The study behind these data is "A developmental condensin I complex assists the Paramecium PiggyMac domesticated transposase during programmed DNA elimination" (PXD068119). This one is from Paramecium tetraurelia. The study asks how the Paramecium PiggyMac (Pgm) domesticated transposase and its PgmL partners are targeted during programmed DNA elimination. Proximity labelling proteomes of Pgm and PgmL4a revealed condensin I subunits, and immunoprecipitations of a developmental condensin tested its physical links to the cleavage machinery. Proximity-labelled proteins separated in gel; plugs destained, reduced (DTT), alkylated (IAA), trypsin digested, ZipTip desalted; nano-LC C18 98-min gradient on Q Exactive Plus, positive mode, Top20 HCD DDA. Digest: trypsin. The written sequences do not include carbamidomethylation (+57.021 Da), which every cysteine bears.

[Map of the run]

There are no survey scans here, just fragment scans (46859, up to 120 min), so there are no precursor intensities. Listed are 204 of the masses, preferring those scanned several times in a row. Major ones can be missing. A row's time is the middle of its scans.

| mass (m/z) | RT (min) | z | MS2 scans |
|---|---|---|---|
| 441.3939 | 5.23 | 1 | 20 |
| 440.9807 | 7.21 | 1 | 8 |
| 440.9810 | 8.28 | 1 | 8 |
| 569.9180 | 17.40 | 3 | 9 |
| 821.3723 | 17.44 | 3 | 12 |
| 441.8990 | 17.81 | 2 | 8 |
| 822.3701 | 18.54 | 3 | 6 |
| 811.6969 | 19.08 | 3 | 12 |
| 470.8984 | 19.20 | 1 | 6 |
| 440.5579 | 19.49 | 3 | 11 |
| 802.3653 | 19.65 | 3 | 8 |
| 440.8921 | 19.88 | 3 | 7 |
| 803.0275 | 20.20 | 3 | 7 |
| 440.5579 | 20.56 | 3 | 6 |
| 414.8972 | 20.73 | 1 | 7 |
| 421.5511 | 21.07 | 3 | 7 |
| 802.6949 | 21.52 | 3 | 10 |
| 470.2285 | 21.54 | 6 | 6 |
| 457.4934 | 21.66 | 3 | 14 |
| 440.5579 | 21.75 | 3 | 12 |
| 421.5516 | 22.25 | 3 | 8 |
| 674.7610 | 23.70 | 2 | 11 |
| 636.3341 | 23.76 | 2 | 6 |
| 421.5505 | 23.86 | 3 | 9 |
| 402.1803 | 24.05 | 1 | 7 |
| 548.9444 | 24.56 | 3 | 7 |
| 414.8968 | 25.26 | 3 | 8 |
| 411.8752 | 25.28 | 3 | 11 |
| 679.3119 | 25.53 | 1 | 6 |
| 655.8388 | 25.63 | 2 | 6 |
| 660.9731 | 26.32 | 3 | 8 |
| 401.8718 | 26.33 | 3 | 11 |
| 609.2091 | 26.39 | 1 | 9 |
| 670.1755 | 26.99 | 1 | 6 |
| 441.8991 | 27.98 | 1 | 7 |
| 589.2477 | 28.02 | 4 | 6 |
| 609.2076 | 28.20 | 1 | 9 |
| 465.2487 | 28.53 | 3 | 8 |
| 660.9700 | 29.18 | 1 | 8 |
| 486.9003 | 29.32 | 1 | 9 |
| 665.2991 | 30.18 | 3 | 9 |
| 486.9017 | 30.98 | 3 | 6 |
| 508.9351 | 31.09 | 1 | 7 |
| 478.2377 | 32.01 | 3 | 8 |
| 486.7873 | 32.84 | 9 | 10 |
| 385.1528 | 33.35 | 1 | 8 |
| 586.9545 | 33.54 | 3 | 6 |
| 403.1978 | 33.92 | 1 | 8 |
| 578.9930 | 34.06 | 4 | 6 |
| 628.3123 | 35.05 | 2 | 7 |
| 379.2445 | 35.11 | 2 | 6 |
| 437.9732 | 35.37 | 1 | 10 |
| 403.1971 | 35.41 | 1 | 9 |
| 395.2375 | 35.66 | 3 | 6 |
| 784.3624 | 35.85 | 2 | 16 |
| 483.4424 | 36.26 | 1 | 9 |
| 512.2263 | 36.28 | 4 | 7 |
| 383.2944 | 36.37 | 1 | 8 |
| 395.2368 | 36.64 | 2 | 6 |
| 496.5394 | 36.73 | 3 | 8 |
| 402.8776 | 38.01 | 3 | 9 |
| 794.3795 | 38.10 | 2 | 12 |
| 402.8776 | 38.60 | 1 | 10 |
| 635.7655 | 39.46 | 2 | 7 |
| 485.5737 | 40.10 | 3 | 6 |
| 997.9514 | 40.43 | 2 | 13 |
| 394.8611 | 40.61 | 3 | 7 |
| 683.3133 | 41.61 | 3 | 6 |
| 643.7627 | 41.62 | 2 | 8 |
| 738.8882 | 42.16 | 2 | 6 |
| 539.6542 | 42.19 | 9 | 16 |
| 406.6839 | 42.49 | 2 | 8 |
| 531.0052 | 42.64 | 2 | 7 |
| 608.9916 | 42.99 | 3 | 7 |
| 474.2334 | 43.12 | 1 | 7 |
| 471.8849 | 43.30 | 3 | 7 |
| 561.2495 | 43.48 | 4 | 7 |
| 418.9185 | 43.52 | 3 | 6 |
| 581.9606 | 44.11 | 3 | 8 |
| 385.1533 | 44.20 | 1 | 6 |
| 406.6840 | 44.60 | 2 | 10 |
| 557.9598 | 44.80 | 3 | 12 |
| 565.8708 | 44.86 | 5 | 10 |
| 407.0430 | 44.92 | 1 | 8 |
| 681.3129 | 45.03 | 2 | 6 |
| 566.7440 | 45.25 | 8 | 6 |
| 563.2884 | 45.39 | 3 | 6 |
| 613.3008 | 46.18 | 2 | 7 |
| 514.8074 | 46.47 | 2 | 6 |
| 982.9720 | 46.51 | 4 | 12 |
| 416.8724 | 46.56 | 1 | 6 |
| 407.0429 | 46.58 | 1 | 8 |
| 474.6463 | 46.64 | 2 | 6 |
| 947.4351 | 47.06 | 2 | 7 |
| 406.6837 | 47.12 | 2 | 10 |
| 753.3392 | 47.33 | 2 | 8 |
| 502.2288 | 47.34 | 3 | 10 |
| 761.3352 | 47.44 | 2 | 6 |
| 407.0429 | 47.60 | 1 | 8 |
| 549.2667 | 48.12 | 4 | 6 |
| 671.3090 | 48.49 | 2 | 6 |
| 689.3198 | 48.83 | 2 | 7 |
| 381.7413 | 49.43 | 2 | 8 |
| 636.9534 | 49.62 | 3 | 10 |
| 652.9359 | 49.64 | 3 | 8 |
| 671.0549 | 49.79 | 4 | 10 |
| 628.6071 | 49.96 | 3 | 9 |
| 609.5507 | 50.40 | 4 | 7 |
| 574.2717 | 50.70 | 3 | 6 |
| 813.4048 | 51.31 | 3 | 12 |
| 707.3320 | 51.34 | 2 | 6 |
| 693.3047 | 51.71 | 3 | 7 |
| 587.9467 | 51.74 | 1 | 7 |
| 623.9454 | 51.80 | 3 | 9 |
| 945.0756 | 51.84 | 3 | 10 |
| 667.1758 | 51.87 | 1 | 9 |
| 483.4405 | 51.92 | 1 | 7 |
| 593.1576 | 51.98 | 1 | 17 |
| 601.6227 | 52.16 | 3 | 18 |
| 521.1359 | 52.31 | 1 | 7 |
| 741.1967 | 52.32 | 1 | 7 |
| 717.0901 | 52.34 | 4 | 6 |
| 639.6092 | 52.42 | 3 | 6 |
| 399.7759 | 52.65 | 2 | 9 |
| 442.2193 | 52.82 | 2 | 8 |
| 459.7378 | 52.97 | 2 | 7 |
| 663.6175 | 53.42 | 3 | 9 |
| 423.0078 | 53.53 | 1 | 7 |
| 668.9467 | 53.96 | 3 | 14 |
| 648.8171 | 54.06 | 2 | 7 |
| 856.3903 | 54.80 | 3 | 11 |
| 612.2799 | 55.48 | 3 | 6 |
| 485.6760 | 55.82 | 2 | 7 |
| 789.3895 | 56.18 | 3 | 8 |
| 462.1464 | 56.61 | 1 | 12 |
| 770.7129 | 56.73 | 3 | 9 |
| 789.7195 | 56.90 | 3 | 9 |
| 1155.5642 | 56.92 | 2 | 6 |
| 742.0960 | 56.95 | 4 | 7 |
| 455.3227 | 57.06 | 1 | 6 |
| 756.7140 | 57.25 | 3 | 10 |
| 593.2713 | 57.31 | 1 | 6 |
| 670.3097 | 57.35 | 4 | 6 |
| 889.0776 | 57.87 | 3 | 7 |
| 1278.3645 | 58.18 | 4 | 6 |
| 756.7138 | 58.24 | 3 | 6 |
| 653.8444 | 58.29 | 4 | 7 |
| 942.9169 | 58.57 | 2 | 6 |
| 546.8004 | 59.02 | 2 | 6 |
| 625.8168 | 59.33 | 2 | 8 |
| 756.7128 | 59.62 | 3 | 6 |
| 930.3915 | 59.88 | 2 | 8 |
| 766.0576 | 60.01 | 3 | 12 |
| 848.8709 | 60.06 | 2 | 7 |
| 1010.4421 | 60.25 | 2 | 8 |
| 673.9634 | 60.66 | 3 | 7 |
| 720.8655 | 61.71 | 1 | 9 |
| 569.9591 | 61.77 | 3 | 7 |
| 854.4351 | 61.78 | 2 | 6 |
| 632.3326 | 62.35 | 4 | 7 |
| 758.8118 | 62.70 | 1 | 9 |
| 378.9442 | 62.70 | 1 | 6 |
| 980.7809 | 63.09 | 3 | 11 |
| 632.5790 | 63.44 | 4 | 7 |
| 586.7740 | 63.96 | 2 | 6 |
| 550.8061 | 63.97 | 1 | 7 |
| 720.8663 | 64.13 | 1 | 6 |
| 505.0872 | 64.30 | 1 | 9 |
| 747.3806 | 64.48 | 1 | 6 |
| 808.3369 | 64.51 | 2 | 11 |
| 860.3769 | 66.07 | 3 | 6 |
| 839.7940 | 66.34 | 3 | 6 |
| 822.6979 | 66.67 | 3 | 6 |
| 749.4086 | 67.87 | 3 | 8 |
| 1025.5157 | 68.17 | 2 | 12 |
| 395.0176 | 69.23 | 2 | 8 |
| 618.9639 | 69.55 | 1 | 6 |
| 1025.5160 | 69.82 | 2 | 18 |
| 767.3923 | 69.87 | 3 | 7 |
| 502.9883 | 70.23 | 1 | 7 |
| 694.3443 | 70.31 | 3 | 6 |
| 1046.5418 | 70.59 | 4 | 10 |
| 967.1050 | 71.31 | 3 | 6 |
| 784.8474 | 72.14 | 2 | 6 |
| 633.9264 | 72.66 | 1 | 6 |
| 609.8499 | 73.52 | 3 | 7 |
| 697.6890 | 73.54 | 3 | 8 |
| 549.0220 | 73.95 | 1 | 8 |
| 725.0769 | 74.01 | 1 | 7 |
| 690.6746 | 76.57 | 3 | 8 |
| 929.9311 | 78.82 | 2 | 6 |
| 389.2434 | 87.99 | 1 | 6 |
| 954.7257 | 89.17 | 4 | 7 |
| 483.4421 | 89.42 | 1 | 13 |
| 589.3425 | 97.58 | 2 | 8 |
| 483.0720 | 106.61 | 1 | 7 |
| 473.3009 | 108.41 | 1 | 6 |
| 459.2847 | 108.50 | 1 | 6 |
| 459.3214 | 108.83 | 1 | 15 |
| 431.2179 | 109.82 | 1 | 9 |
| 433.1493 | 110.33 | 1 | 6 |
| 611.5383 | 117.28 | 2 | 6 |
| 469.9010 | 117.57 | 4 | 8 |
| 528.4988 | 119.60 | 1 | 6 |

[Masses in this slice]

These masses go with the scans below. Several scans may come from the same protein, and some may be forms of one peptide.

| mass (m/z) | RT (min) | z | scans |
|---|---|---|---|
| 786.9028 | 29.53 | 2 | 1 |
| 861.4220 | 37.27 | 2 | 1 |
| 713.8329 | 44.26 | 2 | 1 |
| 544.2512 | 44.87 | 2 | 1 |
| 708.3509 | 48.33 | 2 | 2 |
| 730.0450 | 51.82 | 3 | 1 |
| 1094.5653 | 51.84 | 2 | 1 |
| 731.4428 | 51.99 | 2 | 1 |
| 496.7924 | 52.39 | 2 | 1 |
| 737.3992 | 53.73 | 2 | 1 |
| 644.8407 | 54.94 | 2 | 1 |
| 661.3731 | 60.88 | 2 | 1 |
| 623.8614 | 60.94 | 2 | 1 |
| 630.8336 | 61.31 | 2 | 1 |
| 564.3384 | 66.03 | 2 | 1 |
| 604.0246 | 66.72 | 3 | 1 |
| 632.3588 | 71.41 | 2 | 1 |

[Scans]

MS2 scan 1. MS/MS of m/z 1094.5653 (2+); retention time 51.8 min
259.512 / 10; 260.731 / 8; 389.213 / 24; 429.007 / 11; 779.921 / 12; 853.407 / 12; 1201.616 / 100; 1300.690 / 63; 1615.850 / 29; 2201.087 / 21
Sequence: QTQSGATTIVGGGDTVNLVGANK - 60%; else something else - 40%
Protein: Phosphoglycerate kinase (GSPATT00021618001, Q3SEA0), if the peptide is right
Fragment assignments: 389.21 y4, 1201.62 y13, 1300.69 y14, 1615.85 y17

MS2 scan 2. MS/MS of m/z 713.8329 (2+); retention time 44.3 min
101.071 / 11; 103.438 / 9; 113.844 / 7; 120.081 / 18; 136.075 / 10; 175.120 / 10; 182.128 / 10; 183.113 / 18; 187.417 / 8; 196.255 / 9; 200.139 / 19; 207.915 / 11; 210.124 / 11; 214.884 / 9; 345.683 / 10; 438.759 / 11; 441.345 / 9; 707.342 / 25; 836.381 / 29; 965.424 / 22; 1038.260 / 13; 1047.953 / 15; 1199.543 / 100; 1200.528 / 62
Sequence: QVSFEEGQEFAR - 90%
Protein: Chromosome undetermined scaffold_61, whole genome shotgun sequence (rab_B28, Q3SDL7)
Fragment assignments: 101.07 a1, 120.08 F immonium, 175.12 y1, 200.14 a2, 210.12 b2-H2O, 707.34 y6, 836.38 y7, 965.42 y8, 1199.54 y10

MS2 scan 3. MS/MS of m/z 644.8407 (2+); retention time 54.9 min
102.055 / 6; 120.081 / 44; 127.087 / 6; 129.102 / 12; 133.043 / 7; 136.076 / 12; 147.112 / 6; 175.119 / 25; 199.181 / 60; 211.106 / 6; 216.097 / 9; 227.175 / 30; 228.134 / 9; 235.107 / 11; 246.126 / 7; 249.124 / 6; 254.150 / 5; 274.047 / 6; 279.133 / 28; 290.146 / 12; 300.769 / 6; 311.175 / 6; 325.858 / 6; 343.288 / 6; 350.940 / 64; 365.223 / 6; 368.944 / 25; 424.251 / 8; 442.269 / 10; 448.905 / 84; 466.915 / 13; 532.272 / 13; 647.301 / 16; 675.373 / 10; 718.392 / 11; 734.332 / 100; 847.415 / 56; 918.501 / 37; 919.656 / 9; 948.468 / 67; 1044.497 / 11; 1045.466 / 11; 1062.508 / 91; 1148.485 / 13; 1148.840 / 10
Sequence: LLNTLSDLEDR - 99%
Protein: Trichocyst matrix protein (GSPATT00018277001, A0DLZ2)
Fragment assignments: 102.06 E immonium, 175.12 y1, 199.18 a2, 216.10 int. NT, 227.18 b2, 228.13 int. LN, 290.15 y2, 424.25 b4-H2O, 442.27 b4, 532.27 y4, 647.30 y5, 734.33 y6, 847.42 y7, 948.47 y8, 1044.50 y9-H2O, 1062.51 y9

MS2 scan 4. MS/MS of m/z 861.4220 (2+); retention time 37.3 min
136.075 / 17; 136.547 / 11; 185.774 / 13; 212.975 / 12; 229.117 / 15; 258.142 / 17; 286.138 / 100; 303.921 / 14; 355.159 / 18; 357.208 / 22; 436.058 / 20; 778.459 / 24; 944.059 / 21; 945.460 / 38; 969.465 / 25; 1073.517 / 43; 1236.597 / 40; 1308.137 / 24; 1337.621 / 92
Sequence: IDGVTYQNNAEEIQK - 90%
Protein: DUF541 domain-containing protein (GSPATT00007167001, A0CDT8)
Fragment assignments: 136.08 Y immonium, 229.12 b2, 258.14 a3, 286.14 b3, 945.46 y8, 1073.52 y9, 1337.62 y11

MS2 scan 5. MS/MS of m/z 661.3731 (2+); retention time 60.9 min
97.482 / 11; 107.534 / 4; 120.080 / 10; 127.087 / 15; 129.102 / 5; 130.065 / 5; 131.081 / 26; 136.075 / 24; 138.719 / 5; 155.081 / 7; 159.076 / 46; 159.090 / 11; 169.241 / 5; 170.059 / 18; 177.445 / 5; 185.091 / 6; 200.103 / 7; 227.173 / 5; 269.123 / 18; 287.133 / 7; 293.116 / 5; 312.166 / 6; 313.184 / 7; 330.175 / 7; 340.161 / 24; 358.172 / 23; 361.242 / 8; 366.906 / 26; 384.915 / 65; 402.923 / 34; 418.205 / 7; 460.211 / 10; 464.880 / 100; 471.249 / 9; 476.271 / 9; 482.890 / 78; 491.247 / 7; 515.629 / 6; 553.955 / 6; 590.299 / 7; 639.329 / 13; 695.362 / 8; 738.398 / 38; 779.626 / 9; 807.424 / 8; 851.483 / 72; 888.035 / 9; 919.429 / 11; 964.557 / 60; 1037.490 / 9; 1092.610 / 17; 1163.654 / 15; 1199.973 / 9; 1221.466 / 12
Sequence: SAAGAIIVYDITK - 99%
Protein: Chromosome undetermined scaffold_61, whole genome shotgun sequence (rab_B28, Q3SDL7)
Fragment assignments: 129.10 y1-H2O, 131.08 a2, 136.08 Y immonium, 159.08 b2, 200.10 int. AAG, 227.17 int. II, 269.12 b4-H2O, 287.13 b4, 313.18 int. AGAI, 330.18 a5, 340.16 b5-H2O, 358.17 b5, 361.24 y3, 471.25 b6, 476.27 y4, 491.25 int. IVYD, 639.33 y5, 738.40 y6, 851.48 y7, 964.56 y8, 1092.61 y10, 1163.65 y11

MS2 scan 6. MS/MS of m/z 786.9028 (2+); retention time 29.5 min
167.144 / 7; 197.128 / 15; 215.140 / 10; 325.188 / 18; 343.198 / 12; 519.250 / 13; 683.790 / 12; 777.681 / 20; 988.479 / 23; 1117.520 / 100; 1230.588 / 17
Sequence: LTQIENQNLQESR - 90%
Protein: Uncharacterized protein (GSPATT00018085001, A0DL51)
Fragment assignments: 197.13 b2-H2O, 215.14 b2, 325.19 b3-H2O, 343.20 b3, 519.25 y4, 988.48 y8, 1117.52 y9, 1230.59 y10

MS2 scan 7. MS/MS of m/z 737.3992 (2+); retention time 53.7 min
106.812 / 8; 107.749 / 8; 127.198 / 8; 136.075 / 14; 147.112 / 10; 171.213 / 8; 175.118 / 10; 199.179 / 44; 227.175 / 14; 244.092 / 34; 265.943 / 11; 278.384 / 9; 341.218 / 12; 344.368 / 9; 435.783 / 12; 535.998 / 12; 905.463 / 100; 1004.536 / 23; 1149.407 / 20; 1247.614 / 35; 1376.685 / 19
Sequence: LINEVSDSLSLQR - 90%
Protein: Trichocyst matrix protein (GSPATT00018277001, A0DLZ2)
Fragment assignments: 175.12 y1, 199.18 a2, 227.18 b2, 244.09 int. NE, 341.22 b3, 905.46 y8, 1004.54 y9, 1247.61 y11

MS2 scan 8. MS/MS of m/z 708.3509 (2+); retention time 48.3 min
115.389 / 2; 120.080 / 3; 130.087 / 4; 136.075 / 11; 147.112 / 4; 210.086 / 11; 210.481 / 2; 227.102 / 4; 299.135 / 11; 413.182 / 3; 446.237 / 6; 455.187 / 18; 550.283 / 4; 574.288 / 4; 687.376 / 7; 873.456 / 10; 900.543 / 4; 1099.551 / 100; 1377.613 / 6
Sequence: GSTAPEWLQAEAR - 90%
Protein: Uncharacterized protein (GSPATT00032501001, A0BVT2)
Fragment assignments: 227.10 int. PE, 299.14 b4-H2O, 413.18 int. PEW, 446.24 y4, 550.28 y9^2+, 574.29 y5, 687.38 y6, 873.46 y7, 1099.55 y9

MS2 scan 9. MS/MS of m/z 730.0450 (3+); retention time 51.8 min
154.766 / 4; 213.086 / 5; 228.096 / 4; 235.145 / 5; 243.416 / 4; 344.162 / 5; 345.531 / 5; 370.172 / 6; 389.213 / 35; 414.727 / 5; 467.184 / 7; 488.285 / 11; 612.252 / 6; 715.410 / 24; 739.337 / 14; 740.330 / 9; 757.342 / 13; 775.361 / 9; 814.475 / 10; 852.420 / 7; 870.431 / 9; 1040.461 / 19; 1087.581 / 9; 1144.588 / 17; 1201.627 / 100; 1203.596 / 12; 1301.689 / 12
Sequence: QTQSGATTIVGGGDTVNLVGANK - 90%
Protein: Phosphoglycerate kinase (GSPATT00021618001, Q3SEA0)
Fragment assignments: 213.09 b2-NH3, 389.21 y4, 488.29 y5, 715.41 y7, 757.34 b8-H2O, 775.36 b8, 814.48 y8, 870.43 b9-H2O, 1087.58 y11, 1144.59 y12, 1201.63 y13

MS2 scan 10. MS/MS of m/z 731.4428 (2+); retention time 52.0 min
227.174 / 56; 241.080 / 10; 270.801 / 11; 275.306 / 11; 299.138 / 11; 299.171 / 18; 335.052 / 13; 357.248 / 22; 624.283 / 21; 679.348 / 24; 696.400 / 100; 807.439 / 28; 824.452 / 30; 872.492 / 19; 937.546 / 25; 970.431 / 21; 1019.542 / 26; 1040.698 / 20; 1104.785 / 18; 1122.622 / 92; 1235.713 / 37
Sequence: IIIGQIQPNQPIK - 99%
Protein: Peroxin-7 (GSPATT00005900001, A0BZT1)
Fragment assignments: 227.17 b2, 299.17 int. IGQ, 357.25 y3, 696.40 y6, 807.44 y7-NH3, 824.45 y7, 937.55 y8, 1122.62 y10, 1235.71 y11

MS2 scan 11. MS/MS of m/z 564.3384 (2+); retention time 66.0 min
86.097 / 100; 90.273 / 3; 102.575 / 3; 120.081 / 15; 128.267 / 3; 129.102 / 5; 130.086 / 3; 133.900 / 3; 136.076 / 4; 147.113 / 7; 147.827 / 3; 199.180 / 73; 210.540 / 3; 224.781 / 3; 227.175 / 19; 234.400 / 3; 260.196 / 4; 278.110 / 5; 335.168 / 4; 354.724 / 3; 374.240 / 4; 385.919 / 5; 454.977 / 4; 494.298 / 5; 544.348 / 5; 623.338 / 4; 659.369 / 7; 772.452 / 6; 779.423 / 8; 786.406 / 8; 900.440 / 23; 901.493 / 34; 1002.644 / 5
Sequence: LIELDGLNIK - 99%
Protein: a variant or close relative of Chromosome undetermined scaffold_61, whole genome shotgun sequence (rab_B28, Q3SDL7)
Fragment assignments: 86.10 L/I immonium, 129.10 y1-H2O, 130.09 y1-NH3, 147.11 y1, 199.18 a2, 227.18 b2, 260.20 y2, 374.24 y3, 544.35 y5, 623.34 b6-H2O, 659.37 y6, 772.45 y7, 901.49 y8

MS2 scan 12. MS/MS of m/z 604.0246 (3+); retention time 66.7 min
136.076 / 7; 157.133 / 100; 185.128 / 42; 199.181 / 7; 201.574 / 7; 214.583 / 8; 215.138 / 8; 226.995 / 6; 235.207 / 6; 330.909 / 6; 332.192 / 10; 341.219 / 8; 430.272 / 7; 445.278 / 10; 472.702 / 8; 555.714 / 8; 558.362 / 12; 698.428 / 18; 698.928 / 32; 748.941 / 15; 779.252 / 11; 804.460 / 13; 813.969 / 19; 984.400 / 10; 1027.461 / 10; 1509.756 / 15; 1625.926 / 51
Sequence: ALETPQRPFLVILGGAK - 90%
Protein: Phosphoglycerate kinase (GSPATT00021618001, Q3SEA0)
Fragment assignments: 157.13 a2, 185.13 b2, 332.19 y4, 341.22 int. ILGG, 445.28 y5, 558.36 y6, 698.43 y13^2+, 748.94 y14^2+, 804.46 y15-H2O^2+, 1625.93 y15

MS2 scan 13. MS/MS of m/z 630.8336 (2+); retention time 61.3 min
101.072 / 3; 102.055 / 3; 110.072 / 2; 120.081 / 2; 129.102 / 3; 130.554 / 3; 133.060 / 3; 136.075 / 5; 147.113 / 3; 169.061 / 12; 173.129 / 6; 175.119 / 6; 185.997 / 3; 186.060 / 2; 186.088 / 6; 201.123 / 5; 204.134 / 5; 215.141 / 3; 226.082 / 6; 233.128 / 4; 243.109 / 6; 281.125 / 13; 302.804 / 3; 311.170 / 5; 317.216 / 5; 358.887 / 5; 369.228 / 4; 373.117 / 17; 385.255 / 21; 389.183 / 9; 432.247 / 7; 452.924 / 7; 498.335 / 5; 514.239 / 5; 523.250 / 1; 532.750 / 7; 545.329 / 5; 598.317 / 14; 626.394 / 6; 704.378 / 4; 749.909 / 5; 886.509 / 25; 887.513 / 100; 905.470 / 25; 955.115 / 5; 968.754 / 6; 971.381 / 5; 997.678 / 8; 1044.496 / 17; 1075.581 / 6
Sequence: ANGLSCIIDIGK - 99%
Protein: Oxysterol-binding protein (GSPATT00032336001, A0BU87)
Fragment assignments: 129.10 y1-H2O, 147.11 y1, 169.06 b2-NH3, 186.09 b2, 204.13 y2, 226.08 b3-NH3, 243.11 b3, 317.22 y3, 432.25 y4, 545.33 y5, 905.47 y8, 1075.58 y10

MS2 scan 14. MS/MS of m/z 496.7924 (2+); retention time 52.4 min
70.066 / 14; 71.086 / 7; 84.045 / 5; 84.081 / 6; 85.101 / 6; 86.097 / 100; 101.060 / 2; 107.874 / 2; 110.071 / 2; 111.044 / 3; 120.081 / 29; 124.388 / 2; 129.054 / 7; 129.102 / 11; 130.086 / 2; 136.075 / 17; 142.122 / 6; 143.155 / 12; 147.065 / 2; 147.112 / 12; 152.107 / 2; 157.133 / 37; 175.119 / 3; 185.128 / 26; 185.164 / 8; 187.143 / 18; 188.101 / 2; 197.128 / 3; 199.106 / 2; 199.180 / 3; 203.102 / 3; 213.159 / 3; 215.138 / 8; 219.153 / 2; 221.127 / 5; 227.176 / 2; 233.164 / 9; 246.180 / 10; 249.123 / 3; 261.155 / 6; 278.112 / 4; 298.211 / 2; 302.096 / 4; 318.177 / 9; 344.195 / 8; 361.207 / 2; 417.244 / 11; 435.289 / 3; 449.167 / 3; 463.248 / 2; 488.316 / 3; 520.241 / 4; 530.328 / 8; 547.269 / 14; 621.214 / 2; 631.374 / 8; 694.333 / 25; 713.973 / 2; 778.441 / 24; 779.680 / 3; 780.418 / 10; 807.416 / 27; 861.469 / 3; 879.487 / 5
Sequence: LTFTLVGNK - 99%
Protein: Chromosome undetermined scaffold_61, whole genome shotgun sequence (rab_B28, Q3SDL7)
Fragment assignments: 84.08 K-NH3 immonium, 86.10 L/I immonium, 120.08 F immonium, 129.10 y1-H2O, 130.09 y1-NH3, 147.11 y1, 185.16 int. LV-CO, 187.14 a2, 197.13 b2-H2O, 213.16 int. LV, 215.14 b2, 221.13 int. TF-CO, 249.12 int. TF, 261.16 y2, 318.18 y3, 344.20 b3-H2O, 417.24 y4, 463.25 b4, 530.33 y5, 631.37 y6, 778.44 y7, 879.49 y8
Further peaks fit a co-eluting peptide: ALLFGEDVK, charge 2, m/z 496.28; its peaks: 185.13 b2, 246.18 y2, 298.21 b3, 361.21 y3, 547.27 y5, 694.33 y6, 807.42 y7

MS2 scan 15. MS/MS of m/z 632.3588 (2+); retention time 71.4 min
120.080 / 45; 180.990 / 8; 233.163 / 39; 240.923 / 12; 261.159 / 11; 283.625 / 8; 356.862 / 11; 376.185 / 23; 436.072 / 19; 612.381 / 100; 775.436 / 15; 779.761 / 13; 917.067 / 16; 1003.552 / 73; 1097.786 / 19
Sequence: FIDLYPGAIVR - 90%
Protein: Uncharacterized protein (GSPATT00032501001, A0BVT2)
Fragment assignments: 120.08 F immonium, 233.16 a2, 261.16 b2, 376.19 b3, 612.38 y6, 775.44 y7, 1003.55 y9

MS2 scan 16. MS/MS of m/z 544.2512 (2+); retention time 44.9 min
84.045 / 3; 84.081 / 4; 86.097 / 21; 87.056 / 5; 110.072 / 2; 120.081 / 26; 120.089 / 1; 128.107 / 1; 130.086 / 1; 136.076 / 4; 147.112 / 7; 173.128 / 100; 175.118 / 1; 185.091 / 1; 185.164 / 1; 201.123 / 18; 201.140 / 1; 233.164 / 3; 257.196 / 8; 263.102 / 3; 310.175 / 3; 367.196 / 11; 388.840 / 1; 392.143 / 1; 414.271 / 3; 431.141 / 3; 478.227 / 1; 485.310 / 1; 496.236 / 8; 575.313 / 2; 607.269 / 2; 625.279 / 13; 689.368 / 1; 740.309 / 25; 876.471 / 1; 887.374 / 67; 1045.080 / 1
Sequence: SLFDEEGYK - 99%
Protein: Phosphoglycerate kinase (GSPATT00021618001, Q3SEA0)
Fragment assignments: 84.05 E-H2O immonium, 84.08 K-NH3 immonium, 86.10 L/I immonium, 120.08 F immonium, 130.09 y1-NH3, 136.08 Y immonium, 147.11 y1, 173.13 a2, 201.12 b2, 263.10 int. FD, 310.18 y2, 367.20 y3, 392.14 int. FDE, 431.14 int. DEEG, 478.23 y4-H2O, 496.24 y4, 607.27 y5-H2O, 625.28 y5, 740.31 y6, 887.37 y7

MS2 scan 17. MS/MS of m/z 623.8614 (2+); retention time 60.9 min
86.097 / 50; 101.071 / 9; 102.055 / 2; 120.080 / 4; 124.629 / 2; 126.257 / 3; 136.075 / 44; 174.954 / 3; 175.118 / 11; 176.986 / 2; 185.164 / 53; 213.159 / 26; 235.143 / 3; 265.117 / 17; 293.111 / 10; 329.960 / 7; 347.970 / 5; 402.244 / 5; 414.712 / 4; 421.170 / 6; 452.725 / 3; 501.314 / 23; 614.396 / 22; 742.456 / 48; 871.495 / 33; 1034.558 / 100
Sequence: LVYEQLVNIR - 99%
Protein: Uncharacterized protein (GSPATT00032501001, A0BVT2)
Fragment assignments: 86.10 L/I immonium, 101.07 Q immonium, 102.06 E immonium, 136.08 Y immonium, 175.12 y1, 185.16 a2, 213.16 b2, 265.12 int. YE-CO, 293.11 int. YE, 402.24 y3, 421.17 int. YEQ, 501.31 y4, 614.40 y5, 742.46 y6, 871.50 y7, 1034.56 y8

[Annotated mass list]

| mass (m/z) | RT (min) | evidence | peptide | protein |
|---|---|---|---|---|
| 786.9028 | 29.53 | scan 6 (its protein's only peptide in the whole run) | LTQIENQNLQESR | Uncharacterized protein (A0DL51) (rests on one peptide) |
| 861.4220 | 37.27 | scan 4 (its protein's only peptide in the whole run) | IDGVTYQNNAEEIQK | DUF541 domain-containing protein (A0CDT8) (rests on one peptide) |
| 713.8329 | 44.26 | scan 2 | QVSFEEGQEFAR | Chromosome undetermined scaffold_61, whole genome shotgun sequence (Q3SDL7) |
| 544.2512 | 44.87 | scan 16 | SLFDEEGYK | Phosphoglycerate kinase (Q3SEA0) |
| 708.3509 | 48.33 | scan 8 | GSTAPEWLQAEAR | Uncharacterized protein (A0BVT2) |
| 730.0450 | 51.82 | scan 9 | QTQSGATTIVGGGDTVNLVGANK | Phosphoglycerate kinase (Q3SEA0) |
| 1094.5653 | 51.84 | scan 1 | QTQSGATTIVGGGDTVNLVGANK (uncertain) | Phosphoglycerate kinase (Q3SEA0), if the peptide is right |
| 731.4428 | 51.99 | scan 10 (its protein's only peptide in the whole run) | IIIGQIQPNQPIK | Peroxin-7 (A0BZT1) (rests on one peptide) |
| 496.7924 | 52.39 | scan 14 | LTFTLVGNK | Chromosome undetermined scaffold_61, whole genome shotgun sequence (Q3SDL7) |
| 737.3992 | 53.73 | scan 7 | LINEVSDSLSLQR | Trichocyst matrix protein (A0DLZ2) |
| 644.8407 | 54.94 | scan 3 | LLNTLSDLEDR | Trichocyst matrix protein (A0DLZ2) |
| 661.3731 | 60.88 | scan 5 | SAAGAIIVYDITK | Chromosome undetermined scaffold_61, whole genome shotgun sequence (Q3SDL7) |
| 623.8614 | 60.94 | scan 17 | LVYEQLVNIR | Uncharacterized protein (A0BVT2) |
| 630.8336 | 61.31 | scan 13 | ANGLSCIIDIGK | Oxysterol-binding protein (A0BU87) |
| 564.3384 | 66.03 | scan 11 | LIELDGLNIK | a variant or close relative of Chromosome undetermined scaffold_61, whole genome shotgun sequence (Q3SDL7) |
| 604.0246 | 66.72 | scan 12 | ALETPQRPFLVILGGAK | Phosphoglycerate kinase (Q3SEA0) |
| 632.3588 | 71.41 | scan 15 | FIDLYPGAIVR | Uncharacterized protein (A0BVT2) |

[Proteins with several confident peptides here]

- Scans 2, 5, 11 and 14: 4 peptides of Chromosome undetermined scaffold_61, whole genome shotgun sequence (rab_B28, Q3SDL7) or of its close relatives.
- Scans 3 and 7: 2 peptides of Trichocyst matrix protein (GSPATT00018277001, A0DLZ2). These scans cover residues 54-64 and 253-265 of its 384 residues.
- Scans 8, 15 and 17: 3 peptides of Uncharacterized protein (GSPATT00032501001, A0BVT2). These scans cover residues 7-16, 131-143 and 236-246 of its 315 residues.
- Scans 9, 12 and 16: 3 peptides of Phosphoglycerate kinase (GSPATT00021618001, Q3SEA0). These scans cover residues 199-215, 255-263 and 361-383 of its 419 residues. Scan 1 may belong here too.